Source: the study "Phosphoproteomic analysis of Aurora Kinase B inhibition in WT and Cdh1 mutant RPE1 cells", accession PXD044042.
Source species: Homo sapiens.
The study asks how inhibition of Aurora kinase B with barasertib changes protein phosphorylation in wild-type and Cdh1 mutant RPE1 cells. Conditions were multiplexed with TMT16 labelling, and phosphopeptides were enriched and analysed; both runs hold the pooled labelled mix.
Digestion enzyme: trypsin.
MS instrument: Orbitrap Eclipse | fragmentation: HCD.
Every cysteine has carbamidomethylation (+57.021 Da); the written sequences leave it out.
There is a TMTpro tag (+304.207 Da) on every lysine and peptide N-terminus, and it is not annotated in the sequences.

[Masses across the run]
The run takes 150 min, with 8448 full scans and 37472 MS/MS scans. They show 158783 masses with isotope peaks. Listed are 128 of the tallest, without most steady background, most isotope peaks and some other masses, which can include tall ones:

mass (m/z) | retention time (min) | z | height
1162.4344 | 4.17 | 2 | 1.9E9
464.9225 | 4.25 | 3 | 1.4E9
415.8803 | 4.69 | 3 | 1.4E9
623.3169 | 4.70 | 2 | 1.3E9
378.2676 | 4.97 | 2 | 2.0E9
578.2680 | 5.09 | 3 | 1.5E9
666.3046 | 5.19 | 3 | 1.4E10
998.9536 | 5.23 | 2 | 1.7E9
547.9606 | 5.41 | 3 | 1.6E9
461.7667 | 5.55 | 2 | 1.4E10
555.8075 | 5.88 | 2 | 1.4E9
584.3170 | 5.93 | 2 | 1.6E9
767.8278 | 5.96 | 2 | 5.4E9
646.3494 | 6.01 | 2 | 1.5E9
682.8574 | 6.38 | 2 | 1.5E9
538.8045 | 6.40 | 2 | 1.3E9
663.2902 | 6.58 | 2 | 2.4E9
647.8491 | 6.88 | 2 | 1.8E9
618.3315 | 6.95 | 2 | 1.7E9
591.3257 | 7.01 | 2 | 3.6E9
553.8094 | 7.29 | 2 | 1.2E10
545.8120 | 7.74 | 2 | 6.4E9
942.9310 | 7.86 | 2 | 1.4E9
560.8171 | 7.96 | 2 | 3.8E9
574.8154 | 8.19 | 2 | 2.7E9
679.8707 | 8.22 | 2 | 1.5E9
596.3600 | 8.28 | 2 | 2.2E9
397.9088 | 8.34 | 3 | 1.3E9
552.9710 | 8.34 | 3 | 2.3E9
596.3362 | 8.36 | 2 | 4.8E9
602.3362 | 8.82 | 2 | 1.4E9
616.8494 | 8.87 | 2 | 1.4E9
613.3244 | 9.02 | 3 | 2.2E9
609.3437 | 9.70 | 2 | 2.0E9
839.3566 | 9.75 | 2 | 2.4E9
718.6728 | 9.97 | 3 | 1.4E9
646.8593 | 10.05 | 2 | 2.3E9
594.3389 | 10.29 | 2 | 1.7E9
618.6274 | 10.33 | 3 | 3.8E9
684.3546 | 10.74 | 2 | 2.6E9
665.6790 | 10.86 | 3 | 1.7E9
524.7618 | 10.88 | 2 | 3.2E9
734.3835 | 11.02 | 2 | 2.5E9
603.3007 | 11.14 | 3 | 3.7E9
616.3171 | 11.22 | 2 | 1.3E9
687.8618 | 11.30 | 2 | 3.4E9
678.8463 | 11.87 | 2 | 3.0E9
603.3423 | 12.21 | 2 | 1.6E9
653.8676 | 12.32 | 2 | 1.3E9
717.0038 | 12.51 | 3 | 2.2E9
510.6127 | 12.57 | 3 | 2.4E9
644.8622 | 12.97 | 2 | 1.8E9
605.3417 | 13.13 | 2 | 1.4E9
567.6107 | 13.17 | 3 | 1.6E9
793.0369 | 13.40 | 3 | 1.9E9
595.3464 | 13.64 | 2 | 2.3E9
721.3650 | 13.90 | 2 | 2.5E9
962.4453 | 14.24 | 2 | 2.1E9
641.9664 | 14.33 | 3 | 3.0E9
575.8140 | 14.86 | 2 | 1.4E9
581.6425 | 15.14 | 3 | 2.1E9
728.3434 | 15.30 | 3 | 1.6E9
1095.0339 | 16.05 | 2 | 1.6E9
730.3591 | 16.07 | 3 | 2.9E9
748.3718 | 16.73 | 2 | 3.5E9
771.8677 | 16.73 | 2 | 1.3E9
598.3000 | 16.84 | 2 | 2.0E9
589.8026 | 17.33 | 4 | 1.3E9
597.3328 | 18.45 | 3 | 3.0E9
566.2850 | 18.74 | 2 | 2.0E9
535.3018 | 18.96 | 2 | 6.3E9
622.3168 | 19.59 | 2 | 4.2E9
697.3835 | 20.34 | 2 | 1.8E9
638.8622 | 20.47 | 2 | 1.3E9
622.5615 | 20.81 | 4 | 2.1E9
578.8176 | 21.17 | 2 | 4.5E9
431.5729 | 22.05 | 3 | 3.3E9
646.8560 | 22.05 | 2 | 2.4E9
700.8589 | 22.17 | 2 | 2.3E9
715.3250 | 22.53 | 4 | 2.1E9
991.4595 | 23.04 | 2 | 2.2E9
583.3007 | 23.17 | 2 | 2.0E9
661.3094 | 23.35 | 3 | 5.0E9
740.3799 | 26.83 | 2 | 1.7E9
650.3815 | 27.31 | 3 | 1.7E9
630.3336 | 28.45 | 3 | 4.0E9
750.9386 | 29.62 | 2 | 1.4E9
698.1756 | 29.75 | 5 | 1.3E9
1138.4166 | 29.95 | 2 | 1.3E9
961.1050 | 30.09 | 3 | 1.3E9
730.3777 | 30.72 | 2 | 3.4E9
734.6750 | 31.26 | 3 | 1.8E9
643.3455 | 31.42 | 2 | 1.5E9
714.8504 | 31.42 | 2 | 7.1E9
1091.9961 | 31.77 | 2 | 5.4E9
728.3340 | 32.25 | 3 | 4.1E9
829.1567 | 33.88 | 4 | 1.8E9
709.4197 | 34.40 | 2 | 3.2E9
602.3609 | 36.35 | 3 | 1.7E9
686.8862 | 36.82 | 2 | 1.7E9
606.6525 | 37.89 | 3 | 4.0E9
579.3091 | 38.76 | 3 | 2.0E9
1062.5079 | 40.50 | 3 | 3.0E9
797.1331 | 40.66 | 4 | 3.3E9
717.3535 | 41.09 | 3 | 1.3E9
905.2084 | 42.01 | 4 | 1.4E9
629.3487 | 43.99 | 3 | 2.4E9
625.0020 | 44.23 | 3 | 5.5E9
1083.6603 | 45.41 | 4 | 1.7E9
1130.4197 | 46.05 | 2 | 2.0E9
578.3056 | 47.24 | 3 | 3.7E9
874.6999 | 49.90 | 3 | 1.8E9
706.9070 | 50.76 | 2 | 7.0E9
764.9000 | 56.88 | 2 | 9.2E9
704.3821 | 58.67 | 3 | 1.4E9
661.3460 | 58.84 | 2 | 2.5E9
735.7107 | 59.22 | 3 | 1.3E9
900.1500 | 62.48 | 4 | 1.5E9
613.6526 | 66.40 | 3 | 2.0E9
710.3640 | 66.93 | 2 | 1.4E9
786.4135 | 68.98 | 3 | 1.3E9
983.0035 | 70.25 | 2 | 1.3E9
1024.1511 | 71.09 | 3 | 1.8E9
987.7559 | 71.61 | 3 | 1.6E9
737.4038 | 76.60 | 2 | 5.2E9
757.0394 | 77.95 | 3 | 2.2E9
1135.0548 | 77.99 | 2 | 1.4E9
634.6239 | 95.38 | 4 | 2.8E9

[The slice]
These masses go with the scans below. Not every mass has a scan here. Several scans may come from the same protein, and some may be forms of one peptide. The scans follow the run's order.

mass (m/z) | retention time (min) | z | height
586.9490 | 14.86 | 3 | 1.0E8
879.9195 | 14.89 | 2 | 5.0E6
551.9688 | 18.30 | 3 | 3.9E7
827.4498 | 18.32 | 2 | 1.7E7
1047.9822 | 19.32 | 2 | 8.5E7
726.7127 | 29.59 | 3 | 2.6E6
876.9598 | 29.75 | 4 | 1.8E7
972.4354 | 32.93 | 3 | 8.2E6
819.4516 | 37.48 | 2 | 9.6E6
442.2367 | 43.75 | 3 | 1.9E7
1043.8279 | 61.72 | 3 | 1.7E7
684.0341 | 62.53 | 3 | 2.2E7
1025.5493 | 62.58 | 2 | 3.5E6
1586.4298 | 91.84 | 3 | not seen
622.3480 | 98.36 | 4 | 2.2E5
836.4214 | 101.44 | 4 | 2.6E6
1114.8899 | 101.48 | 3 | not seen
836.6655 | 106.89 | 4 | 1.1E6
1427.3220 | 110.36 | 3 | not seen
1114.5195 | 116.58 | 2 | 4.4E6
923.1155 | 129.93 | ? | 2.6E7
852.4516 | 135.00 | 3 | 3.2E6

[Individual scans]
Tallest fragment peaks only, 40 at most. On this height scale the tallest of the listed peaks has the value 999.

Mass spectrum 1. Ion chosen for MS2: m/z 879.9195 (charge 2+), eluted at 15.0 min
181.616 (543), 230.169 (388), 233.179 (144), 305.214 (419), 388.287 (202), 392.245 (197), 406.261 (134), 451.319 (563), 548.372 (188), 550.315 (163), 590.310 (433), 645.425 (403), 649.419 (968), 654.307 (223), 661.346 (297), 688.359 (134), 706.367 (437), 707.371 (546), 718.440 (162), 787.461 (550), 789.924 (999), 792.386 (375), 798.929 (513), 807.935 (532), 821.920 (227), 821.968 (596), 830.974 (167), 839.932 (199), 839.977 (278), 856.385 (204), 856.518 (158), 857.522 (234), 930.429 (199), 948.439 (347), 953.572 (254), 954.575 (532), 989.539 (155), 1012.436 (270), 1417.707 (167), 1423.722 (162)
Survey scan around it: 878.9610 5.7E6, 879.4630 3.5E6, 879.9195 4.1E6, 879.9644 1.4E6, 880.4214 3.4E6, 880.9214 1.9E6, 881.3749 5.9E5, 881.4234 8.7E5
Matches: {"SM[Oxidation]DAMSS[Phospho]PTK": "90%", "SM[Oxidation]DAMS[Phospho]SPTK": "5%"}
Fragment annotation, assuming the first: 649.419 -> y(3), 451.319 -> y(1), 590.310 -> b(3)-CH4SO, 305.214 -> whole tag, 792.386 -> b(5)-CH4SO, 661.346 -> b(4)-CH4SO, 1012.436 -> b(7)-H3PO4, 654.307 -> b(3), 856.385 -> b(5), 392.245 -> b(1), 718.440 -> y(4)-H3PO4

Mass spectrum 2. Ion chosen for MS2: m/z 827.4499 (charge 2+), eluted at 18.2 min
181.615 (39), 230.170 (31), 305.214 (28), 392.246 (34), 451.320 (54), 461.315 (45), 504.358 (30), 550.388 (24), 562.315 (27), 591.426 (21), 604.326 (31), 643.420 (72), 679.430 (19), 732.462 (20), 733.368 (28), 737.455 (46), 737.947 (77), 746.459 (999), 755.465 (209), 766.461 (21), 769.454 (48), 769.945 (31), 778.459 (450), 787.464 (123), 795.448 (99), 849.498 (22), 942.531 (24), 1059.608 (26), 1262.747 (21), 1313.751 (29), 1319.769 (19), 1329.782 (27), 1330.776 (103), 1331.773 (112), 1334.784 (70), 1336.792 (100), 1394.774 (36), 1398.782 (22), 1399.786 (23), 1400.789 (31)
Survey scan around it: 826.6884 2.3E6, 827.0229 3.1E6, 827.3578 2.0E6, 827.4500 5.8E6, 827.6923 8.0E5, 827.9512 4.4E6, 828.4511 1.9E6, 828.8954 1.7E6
Matches: {"RLS[Phospho]M[Oxidation]SEVK": "98%"}
Fragment annotation: 778.459 -> parent-H3PO4²⁺, 795.448 -> parent-CH4SO²⁺, 643.420 -> b(3)-H3PO4, 451.320 -> y(1), 461.315 -> b(1), 305.214 -> whole tag, 550.388 -> y(2), 849.498 -> y(5)-CH4SO, 766.461 -> y(4), 679.430 -> y(3)

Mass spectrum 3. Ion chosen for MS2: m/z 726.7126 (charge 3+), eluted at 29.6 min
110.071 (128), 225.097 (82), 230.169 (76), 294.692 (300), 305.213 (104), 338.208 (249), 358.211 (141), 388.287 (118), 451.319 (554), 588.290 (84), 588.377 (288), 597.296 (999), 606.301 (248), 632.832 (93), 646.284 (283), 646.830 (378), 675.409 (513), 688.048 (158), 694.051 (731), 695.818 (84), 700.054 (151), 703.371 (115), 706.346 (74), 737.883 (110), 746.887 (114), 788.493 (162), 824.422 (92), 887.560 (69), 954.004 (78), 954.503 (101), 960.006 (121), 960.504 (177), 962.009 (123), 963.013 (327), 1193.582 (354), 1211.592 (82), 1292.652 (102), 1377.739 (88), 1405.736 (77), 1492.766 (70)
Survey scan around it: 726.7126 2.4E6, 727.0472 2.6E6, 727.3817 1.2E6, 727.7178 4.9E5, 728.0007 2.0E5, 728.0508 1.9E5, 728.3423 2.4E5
Matches: {"RQGS[Phospho]FSEDVISHK": "98%"}
Fragment annotation: 597.296 -> b(8)-H3PO4²⁺, 694.051 -> parent-H3PO4³⁺, 451.319 -> y(1), 675.409 -> y(3), 646.830 -> b(9)-H3PO4²⁺, 1193.582 -> b(8)-H3PO4, 294.692 -> y(2)²⁺, 588.377 -> y(2), 646.284 -> b(8)²⁺, 338.208 -> y(3)²⁺, 788.493 -> y(4), 358.211 -> b(4)-H3PO4²⁺, 110.071 -> H immonium, 703.371 -> b(10)-H3PO4²⁺, 746.887 -> b(11)-H3PO4²⁺, 305.213 -> whole tag, 1292.652 -> b(9)-H3PO4, 695.818 -> b(9)²⁺, 225.097 -> internal SH, 1405.736 -> b(10)-H3PO4, 1492.766 -> b(11)-H3PO4, 887.560 -> y(5)

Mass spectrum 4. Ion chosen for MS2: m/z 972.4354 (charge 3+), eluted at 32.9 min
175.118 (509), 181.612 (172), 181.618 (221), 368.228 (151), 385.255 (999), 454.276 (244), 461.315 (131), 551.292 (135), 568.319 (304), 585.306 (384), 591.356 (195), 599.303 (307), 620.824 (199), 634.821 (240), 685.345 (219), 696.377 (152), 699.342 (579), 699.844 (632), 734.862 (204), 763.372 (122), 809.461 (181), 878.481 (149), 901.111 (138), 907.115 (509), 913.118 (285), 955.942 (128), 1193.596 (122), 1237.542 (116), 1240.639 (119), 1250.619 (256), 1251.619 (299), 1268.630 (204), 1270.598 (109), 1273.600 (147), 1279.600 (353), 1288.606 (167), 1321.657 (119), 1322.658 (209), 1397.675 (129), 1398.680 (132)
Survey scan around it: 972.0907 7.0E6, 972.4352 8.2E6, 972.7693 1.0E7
Matches: {"VFEEM[Oxidation]NVDLQEELPS[Phospho]LWNS[Phospho]R": "60%", "LPQDHADSCVVSSDDEELS[Phospho]RDR at M+1": "10%", "other": "30%"}
Fragment annotation, assuming the first: 175.118 -> y(1), 1398.680 -> b(9) isotope, 1397.675 -> b(9)

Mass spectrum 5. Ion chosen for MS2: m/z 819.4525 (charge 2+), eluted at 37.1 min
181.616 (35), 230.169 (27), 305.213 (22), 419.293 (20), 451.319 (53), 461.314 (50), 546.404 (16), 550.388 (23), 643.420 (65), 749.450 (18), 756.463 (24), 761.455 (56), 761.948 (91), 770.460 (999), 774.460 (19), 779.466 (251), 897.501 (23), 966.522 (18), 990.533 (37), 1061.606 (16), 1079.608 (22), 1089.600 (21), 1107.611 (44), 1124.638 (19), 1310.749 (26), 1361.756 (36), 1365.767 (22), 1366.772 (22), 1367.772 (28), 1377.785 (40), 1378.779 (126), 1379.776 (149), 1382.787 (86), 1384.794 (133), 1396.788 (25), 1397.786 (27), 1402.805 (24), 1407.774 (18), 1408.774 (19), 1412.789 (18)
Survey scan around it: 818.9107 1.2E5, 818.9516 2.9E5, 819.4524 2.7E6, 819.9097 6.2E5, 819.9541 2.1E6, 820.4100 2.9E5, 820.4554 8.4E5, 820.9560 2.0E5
Compared with scan 2, this peptide measures about 15.99 Da lighter. Shared peaks include scan 2's b(1), y(1) and y(2).
Matches: {"RLS[Phospho]MSEVK": "98%"}
Fragment annotation: 770.460 -> parent-H3PO4²⁺, 643.420 -> b(3)-H3PO4, 451.319 -> y(1), 461.314 -> b(1), 990.533 -> b(6)-H3PO4, 550.388 -> y(2), 897.501 -> y(5), 305.213 -> whole tag, 1079.608 -> y(7)-H3PO4, 1089.600 -> b(7)-H3PO4, 774.460 -> b(4)-H3PO4, 966.522 -> y(6)-H3PO4, 749.450 -> y(4)-NH3, 546.404 -> a(2)

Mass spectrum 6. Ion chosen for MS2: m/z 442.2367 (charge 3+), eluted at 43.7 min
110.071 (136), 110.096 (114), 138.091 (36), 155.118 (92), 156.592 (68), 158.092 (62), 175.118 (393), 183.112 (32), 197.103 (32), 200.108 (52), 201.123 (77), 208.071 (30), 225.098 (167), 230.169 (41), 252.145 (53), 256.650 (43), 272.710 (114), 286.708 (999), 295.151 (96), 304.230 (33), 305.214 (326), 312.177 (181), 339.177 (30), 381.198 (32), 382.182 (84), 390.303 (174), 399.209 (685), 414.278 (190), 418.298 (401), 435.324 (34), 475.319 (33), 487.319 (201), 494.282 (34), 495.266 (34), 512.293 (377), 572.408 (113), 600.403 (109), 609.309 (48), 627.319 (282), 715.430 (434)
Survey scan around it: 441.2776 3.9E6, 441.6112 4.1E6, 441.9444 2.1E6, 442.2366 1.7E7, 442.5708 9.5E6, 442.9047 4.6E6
Matches: {"LS[Phospho]LDLSHR": "99%"}
Fragment annotation: 399.209 -> y(3), 715.430 -> b(4)-H3PO4, 418.298 -> b(1), 175.118 -> y(1), 512.293 -> y(4), 305.214 -> whole tag, 627.319 -> y(5), 487.319 -> b(2)-H3PO4, 312.177 -> y(2), 390.303 -> a(1), 225.098 -> internal SH, 110.071 -> H immonium, 600.403 -> b(3)-H3PO4, 295.151 -> y(2)-NH3, 382.182 -> y(3)-NH3, 201.123 -> internal LS, 156.592 -> y(2)²⁺, 158.092 -> y(1)-NH3, 200.108 -> y(3)²⁺, 609.309 -> y(5)-H2O, 256.650 -> y(4)²⁺, 495.266 -> y(4)-NH3, 494.282 -> y(4)-H2O, 183.112 -> internal LS-H2O, 381.198 -> y(3)-H2O, 197.103 -> internal SH-CO

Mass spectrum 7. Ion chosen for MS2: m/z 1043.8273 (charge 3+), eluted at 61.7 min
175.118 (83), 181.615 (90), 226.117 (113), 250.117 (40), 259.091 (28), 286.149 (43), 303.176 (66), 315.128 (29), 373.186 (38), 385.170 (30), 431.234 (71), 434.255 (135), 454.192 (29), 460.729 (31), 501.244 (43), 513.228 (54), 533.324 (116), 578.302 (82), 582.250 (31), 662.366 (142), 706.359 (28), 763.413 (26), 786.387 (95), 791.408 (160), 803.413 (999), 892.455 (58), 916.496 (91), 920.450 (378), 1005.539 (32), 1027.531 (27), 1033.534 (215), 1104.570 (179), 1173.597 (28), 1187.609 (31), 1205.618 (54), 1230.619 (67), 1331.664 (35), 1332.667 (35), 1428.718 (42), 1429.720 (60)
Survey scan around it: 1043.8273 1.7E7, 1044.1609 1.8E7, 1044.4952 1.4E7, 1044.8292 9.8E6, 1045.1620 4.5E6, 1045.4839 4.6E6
Matches: {"EVEEELATSGGQS[Phospho]PTGEQIPQFQQR": "85%", "EVEEELATS[Phospho]GGQSPTGEQIPQFQQR": "15%"}
Fragment annotation, assuming the first: 803.413 -> y(6), 920.450 -> b(5), 1033.534 -> b(6), 1104.570 -> b(7), 791.408 -> b(4), 662.366 -> b(3), 434.255 -> b(1), 533.324 -> b(2), 226.117 -> internal PQ, 786.387 -> y(6)-NH3, 916.496 -> y(7), 175.118 -> y(1), 578.302 -> y(4), 431.234 -> y(3), 1230.619 -> y(10), 303.176 -> y(2), 1429.720 -> y(12) isotope, 892.455 -> a(5), 1205.618 -> b(8), 513.228 -> internal PTGEQ, 501.244 -> internal PQFQ, 286.149 -> y(2)-NH3, 1428.718 -> y(12), 373.186 -> internal PQF, 1332.667 -> y(11) isotope, 1331.664 -> y(11), 1005.539 -> a(6), 1187.609 -> b(8)-H2O, 385.170 -> internal PTGE, 315.128 -> internal GEQ, 259.091 -> internal EE, 1173.597 -> y(9), 706.359 -> y(5), 1027.531 -> y(8)-NH3, 763.413 -> a(4)

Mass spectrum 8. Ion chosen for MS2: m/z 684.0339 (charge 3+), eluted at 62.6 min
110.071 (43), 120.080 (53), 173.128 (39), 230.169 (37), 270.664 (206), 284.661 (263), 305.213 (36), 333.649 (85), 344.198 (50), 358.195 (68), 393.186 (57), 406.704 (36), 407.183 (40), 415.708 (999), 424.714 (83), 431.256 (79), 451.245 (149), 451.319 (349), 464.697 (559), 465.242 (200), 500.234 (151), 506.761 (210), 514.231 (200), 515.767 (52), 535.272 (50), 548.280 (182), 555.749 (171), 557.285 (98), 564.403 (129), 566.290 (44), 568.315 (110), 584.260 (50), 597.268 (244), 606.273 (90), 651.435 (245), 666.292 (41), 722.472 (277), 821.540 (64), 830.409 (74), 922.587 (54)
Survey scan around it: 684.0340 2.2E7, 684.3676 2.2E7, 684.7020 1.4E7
Matches: {"S[Phospho]GHFDVTTVASIK": "99%"}
Fragment annotation: 415.708 -> b(5)-H3PO4²⁺, 464.697 -> b(5)²⁺, 451.319 -> y(1), 722.472 -> y(4), 284.661 -> b(3)-H3PO4²⁺, 651.435 -> y(3), 465.242 -> b(6)-H3PO4²⁺, 514.231 -> b(6)²⁺, 555.749 -> b(7)-H2O²⁺, 564.403 -> y(2), 568.315 -> b(3)-H3PO4, 606.273 -> b(8)-H2O²⁺, 333.649 -> b(3)²⁺, 431.256 -> b(2)-H3PO4, 830.409 -> b(5)-H3PO4, 358.195 -> b(4)-H3PO4²⁺, 821.540 -> y(5), 922.587 -> y(6), 120.080 -> F immonium, 515.767 -> b(7)-H3PO4²⁺, 566.290 -> b(8)-H3PO4²⁺, 110.071 -> H immonium, 666.292 -> b(3), 407.183 -> b(4)²⁺, 305.213 -> whole tag

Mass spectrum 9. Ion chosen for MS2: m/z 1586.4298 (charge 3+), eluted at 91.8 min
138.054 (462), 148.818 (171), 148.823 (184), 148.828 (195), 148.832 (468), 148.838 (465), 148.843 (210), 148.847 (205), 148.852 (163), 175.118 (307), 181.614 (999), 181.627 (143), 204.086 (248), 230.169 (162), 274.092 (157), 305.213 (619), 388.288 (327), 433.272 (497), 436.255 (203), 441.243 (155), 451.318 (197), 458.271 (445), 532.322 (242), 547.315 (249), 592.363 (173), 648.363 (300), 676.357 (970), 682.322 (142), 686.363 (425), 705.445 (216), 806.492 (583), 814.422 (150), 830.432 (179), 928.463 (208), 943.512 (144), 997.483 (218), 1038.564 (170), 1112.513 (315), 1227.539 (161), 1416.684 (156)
Matches: {"QNEPGLQTEDVQKPPLQMDNSVFLDDDS[Phospho]NQPMPVSR": "90%"}
Fragment annotation: 676.357 -> b(3), 305.213 -> whole tag, 433.272 -> b(1), 458.271 -> y(4), 686.363 -> y(6), 1112.513 -> y(10)-H3PO4, 175.118 -> y(1), 648.363 -> a(3), 547.315 -> b(2), 997.483 -> y(9)-H3PO4, 928.463 -> y(8), 436.255 -> internal PPLQ, 830.432 -> b(5), 1038.564 -> b(13)²⁺, 1227.539 -> y(11)-H3PO4, 1416.684 -> b(10), 441.243 -> y(4)-NH3, 814.422 -> y(7), 943.512 -> b(6), 682.322 -> internal PPLQMD

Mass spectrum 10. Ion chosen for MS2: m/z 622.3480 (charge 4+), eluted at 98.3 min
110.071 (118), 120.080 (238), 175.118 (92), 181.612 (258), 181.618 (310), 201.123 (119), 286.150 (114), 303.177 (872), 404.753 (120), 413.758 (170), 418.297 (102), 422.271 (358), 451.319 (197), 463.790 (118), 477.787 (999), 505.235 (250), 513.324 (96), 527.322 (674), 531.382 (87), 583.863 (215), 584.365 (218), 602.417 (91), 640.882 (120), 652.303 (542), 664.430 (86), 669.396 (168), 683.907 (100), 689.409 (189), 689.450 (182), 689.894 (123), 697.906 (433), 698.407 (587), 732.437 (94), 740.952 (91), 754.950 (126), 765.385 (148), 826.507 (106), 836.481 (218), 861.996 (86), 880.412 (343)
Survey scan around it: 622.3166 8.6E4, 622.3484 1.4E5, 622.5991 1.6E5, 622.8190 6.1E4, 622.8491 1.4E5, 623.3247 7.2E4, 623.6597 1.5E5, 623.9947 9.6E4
Matches: {"IIASHQVLNGGIVDIFSDQR": "99%"}
Fragment annotation: 477.787 -> b(6)²⁺, 303.177 -> y(2), 527.322 -> b(7)²⁺, 698.407 -> b(11)²⁺ isotope, 652.303 -> y(5), 697.906 -> b(11)²⁺, 880.412 -> y(7), 505.235 -> y(4), 120.080 -> F immonium, 584.365 -> b(8)²⁺ isotope, 583.863 -> b(8)²⁺, 689.450 -> b(4), 413.758 -> b(5)²⁺, 669.396 -> b(10)²⁺, 765.385 -> y(6), 404.753 -> b(5)-H2O²⁺, 640.882 -> b(9)²⁺, 110.071 -> H immonium, 286.150 -> y(2)-NH3, 826.507 -> b(5), 418.297 -> b(1), 175.118 -> y(1), 602.417 -> b(3), 531.382 -> b(2)

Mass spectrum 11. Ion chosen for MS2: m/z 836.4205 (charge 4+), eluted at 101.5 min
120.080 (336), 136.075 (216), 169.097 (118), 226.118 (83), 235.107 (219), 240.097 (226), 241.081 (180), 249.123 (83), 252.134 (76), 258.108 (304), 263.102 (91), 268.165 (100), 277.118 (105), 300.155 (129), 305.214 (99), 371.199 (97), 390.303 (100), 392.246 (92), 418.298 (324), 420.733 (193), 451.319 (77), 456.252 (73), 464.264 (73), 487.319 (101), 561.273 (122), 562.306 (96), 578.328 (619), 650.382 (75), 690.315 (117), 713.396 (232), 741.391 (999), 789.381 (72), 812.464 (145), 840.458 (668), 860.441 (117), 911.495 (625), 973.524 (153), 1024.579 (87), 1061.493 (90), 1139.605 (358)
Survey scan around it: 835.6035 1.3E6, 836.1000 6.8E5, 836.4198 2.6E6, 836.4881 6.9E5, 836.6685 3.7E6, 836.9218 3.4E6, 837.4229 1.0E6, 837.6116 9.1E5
Matches: {"SPS[Phospho]QSSLPAVVVETFPATVNGTVEGGSGAGR": "25%", "SPSQS[Phospho]SLPAVVVETFPATVNGTVEGGSGAGR": "15%", "SPSQSS[Phospho]LPAVVVETFPATVNGTVEGGSGAGR": "15%", "other": "45%"}
Fragment annotation, assuming the first: 120.080 -> F immonium, 973.524 -> b(7)-H3PO4, 561.273 -> y(7), 860.441 -> b(6)-H3PO4, 690.315 -> y(8), 305.214 -> whole tag, 392.246 -> b(1), 1061.493 -> y(12), 789.381 -> y(9)

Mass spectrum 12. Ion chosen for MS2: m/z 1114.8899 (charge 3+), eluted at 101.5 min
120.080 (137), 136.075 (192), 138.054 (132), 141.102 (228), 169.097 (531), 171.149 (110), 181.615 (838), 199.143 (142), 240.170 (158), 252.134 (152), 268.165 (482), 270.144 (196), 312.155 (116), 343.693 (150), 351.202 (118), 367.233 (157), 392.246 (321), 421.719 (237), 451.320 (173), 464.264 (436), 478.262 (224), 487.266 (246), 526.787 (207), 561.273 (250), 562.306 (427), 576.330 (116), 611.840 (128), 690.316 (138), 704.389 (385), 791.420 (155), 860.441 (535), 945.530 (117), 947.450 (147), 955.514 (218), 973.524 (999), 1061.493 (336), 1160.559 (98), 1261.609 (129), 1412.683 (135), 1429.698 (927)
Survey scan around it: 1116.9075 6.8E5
Matches: {"SPSQSS[Phospho]LPAVVVETFPATVNGTVEGGSGAGR": "85%", "other": "15%"}
Fragment annotation: 973.524 -> b(7)-H3PO4, 1429.698 -> y(16), 860.441 -> b(6)-H3PO4, 169.097 -> internal PA, 268.165 -> internal PAV, 704.389 -> b(4), 1061.493 -> y(12), 392.246 -> b(1), 561.273 -> y(7), 141.102 -> internal PA-CO, 270.144 -> internal PAT, 367.233 -> internal PAVV, 791.420 -> b(5), 252.134 -> internal PAT-H2O, 947.450 -> y(11), 199.143 -> internal VV, 690.316 -> y(8), 120.080 -> F immonium, 1412.683 -> y(16)-NH3, 1261.609 -> y(14), 576.330 -> b(3), 171.149 -> internal VV-CO, 1160.559 -> y(13)

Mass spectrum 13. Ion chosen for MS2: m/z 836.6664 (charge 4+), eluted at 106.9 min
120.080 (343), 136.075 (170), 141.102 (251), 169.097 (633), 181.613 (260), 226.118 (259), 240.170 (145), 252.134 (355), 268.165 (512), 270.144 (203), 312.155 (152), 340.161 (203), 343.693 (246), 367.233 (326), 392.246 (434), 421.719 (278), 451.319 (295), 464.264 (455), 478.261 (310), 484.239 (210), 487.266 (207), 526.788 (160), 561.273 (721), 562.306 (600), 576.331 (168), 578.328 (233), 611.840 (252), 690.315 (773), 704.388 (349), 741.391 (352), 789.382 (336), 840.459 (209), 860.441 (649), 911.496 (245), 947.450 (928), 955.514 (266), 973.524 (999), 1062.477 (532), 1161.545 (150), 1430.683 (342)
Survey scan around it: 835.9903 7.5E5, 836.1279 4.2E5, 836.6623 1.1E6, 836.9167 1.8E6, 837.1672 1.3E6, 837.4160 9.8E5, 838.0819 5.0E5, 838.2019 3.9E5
Against scan 12, the neutral mass is about 0.99 Da heavier. Shared peaks include scan 12's b(1), b(3), b(4), y(7), y(8) and y(11). Moved by the same mass: that scan's y(12) to 1062.477, y(13) to 1161.545, y(16) to 1430.683.
Matches: {"SPSQSS[Phospho]LPAVVVETFPATVN[Deamidated]GTVEGGSGAGR": "90%"}
Fragment annotation: 973.524 -> b(7)-H3PO4, 947.450 -> y(11), 690.315 -> y(8), 561.273 -> y(7), 860.441 -> b(6)-H3PO4, 169.097 -> internal PA, 1062.477 -> y(12), 268.165 -> internal PAV, 392.246 -> b(1), 252.134 -> internal PAT-H2O, 704.388 -> b(4), 120.080 -> F immonium, 1430.683 -> y(16), 789.382 -> y(9), 367.233 -> internal PAVV, 141.102 -> internal PA-CO, 484.239 -> internal PATVN[Deamidated], 270.144 -> internal PAT, 576.331 -> b(3), 1161.545 -> y(13)

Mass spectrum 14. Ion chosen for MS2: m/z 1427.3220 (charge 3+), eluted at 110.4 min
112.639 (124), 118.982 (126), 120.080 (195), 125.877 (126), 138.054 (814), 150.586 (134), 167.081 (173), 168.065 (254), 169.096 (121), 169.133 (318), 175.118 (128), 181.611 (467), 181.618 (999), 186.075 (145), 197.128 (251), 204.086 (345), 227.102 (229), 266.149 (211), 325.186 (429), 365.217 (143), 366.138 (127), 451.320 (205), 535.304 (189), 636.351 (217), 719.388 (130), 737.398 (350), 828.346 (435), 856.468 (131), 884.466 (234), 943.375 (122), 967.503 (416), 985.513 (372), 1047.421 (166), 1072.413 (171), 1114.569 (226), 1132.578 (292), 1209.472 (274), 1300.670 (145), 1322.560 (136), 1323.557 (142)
Matches: {"TETTFTFPAPVQPVSLPS[Phospho]PTSTDGDIHEDFCSVCR": "40%", "TETTFTFPAPVQPVSLPSPTS[Phospho]TDGDIHEDFCSVCR": "15%", "TETTFTFPAPVQPVS[Phospho]LPSPTSTDGDIHEDFCSVCR": "15%", "TETTFTFPAPVQPVSLPSPTST[Phospho]DGDIHEDFCSVCR": "10%", "other": "20%"}
Fragment annotation, assuming the first: 828.346 -> y(6), 325.186 -> internal PVQ, 967.503 -> b(6)-H2O, 985.513 -> b(6), 737.398 -> b(4), 1132.578 -> b(7), 1209.472 -> y(9), 884.466 -> b(5), 1114.569 -> b(7)-H2O, 636.351 -> b(3), 266.149 -> internal PAP, 120.080 -> F immonium, 535.304 -> b(2), 1072.413 -> y(8), 1300.670 -> b(9), 365.217 -> internal PAPV, 1323.557 -> y(10) isotope, 1322.560 -> y(10), 856.468 -> a(5), 719.388 -> b(4)-H2O, 175.118 -> y(1), 943.375 -> y(7)

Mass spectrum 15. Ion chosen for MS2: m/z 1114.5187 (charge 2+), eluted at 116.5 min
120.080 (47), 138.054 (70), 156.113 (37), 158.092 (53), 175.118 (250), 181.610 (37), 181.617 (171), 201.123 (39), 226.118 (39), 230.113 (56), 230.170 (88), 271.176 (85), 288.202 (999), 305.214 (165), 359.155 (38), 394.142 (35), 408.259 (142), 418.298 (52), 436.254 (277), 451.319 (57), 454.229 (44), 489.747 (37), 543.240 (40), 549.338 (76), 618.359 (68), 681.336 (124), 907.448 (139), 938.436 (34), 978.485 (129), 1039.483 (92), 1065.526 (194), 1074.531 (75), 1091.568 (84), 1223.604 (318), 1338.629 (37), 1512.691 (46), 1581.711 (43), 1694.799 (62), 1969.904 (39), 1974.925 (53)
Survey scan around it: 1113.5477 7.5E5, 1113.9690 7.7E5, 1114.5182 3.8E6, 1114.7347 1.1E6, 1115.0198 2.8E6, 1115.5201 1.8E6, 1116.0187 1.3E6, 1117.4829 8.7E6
Matches: {"MLS[Phospho]SSDAITQEFMDLR": "98%"}
Fragment annotation: 288.202 -> y(2), 1223.604 -> y(10), 436.254 -> b(1), 175.118 -> y(1), 1065.526 -> parent-H3PO4²⁺, 305.214 -> whole tag, 408.259 -> a(1), 907.448 -> b(6)-H3PO4, 978.485 -> b(7)-H3PO4, 681.336 -> y(5), 1039.483 -> y(8), 271.176 -> y(2)-NH3, 1091.568 -> b(8)-H3PO4, 549.338 -> b(2), 618.359 -> b(3)-H3PO4, 230.113 -> internal TQ, 158.092 -> y(1)-NH3, 120.080 -> F immonium, 1512.691 -> y(13), 1581.711 -> y(14)-H3PO4, 359.155 -> internal TQE, 1338.629 -> y(11), 394.142 -> internal FMD, 938.436 -> y(7)

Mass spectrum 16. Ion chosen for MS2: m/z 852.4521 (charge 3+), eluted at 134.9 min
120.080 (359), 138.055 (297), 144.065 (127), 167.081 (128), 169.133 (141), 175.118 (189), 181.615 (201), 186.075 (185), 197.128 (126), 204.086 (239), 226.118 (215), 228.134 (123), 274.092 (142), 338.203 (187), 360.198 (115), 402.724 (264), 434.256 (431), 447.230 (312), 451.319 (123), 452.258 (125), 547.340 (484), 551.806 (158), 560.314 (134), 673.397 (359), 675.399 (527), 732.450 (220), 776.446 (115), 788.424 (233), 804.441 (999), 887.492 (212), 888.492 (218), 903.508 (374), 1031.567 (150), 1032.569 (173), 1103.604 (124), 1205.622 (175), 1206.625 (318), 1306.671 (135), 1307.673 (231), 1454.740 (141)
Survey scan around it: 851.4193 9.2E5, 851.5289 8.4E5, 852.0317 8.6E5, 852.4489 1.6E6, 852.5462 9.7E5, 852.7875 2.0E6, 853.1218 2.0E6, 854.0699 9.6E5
Matches: {"EIQEVQAFTGNFVDLISGQR": "99%"}
Fragment annotation: 804.441 -> b(4), 675.399 -> b(3), 547.340 -> b(2), 434.256 -> b(1), 903.508 -> b(5), 673.397 -> y(6), 120.080 -> F immonium, 447.230 -> y(4), 788.424 -> y(7), 888.492 -> y(8) isotope, 887.492 -> y(8), 175.118 -> y(1), 1205.622 -> y(11), 1032.569 -> b(6) isotope, 1031.567 -> b(6), 1306.671 -> y(12), 560.314 -> y(5), 228.134 -> internal VQ, 776.446 -> a(4), 360.198 -> y(3)

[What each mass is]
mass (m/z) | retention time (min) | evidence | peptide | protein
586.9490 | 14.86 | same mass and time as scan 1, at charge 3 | SM[Oxidation]DAMSS[Phospho]PTK (site uncertain) | MACF1
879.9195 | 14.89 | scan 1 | SM[Oxidation]DAMSS[Phospho]PTK (site uncertain) | MACF1
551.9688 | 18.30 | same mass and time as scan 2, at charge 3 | RLS[Phospho]M[Oxidation]SEVK | DLG5
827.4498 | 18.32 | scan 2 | RLS[Phospho]M[Oxidation]SEVK | DLG5
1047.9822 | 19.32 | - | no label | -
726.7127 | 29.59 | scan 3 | RQGS[Phospho]FSEDVISHK | MACF1
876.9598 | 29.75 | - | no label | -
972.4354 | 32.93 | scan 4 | VFEEM[Oxidation]NVDLQEELPS[Phospho]LWNS[Phospho]R (uncertain) | BIN1, if the peptide is right
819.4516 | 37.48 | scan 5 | RLS[Phospho]MSEVK | DLG5
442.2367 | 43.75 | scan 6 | LS[Phospho]LDLSHR | DLG5
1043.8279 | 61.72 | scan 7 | EVEEELATSGGQS[Phospho]PTGEQIPQFQQR (site uncertain) | MACF1
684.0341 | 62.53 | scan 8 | S[Phospho]GHFDVTTVASIK | DLG5
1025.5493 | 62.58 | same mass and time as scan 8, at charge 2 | S[Phospho]GHFDVTTVASIK | DLG5
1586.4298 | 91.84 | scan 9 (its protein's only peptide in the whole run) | QNEPGLQTEDVQKPPLQMDNSVFLDDDS[Phospho]NQPMPVSR | C1orf174 (rests on one peptide)
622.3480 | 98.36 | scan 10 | IIASHQVLNGGIVDIFSDQR | MACF1
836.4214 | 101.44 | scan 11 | SPS[Phospho]QSSLPAVVVETFPATVNGTVEGGSGAGR (only a guess) | a variant or close relative of BIN1, if the peptide is right
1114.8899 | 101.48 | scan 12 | SPSQSS[Phospho]LPAVVVETFPATVNGTVEGGSGAGR | a variant or close relative of BIN1
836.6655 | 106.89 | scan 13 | SPSQSS[Phospho]LPAVVVETFPATVN[Deamidated]GTVEGGSGAGR | a variant or close relative of BIN1
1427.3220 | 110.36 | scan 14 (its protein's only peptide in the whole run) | TETTFTFPAPVQPVSLPS[Phospho]PTSTDGDIHEDFCSVCR (only a guess) | PHF21A, if the peptide is right (rests on one peptide)
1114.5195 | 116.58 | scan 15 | MLS[Phospho]SSDAITQEFMDLR | MACF1
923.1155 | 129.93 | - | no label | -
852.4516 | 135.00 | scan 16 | EIQEVQAFTGNFVDLISGQR | MACF1

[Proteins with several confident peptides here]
- Scans 1, 3, 7, 10, 15 and 16: 6 peptides of Microtubule-actin cross-linking factor 1, isoforms 1/2/3/4/5 (MACF1, Q9UPN3). These scans cover residues 1374-1389, 2578-2597, 2725-2744, 3924-3936, 4490-4499 and 5580-5604 of its 7388 residues.
- Scans 2, 5, 6 and 8: 3 peptides of Disks large homolog 5 (DLG5, Q8TDM6). These scans cover residues 1231-1238, 1664-1671 and 1795-1807 of its 1919 residues.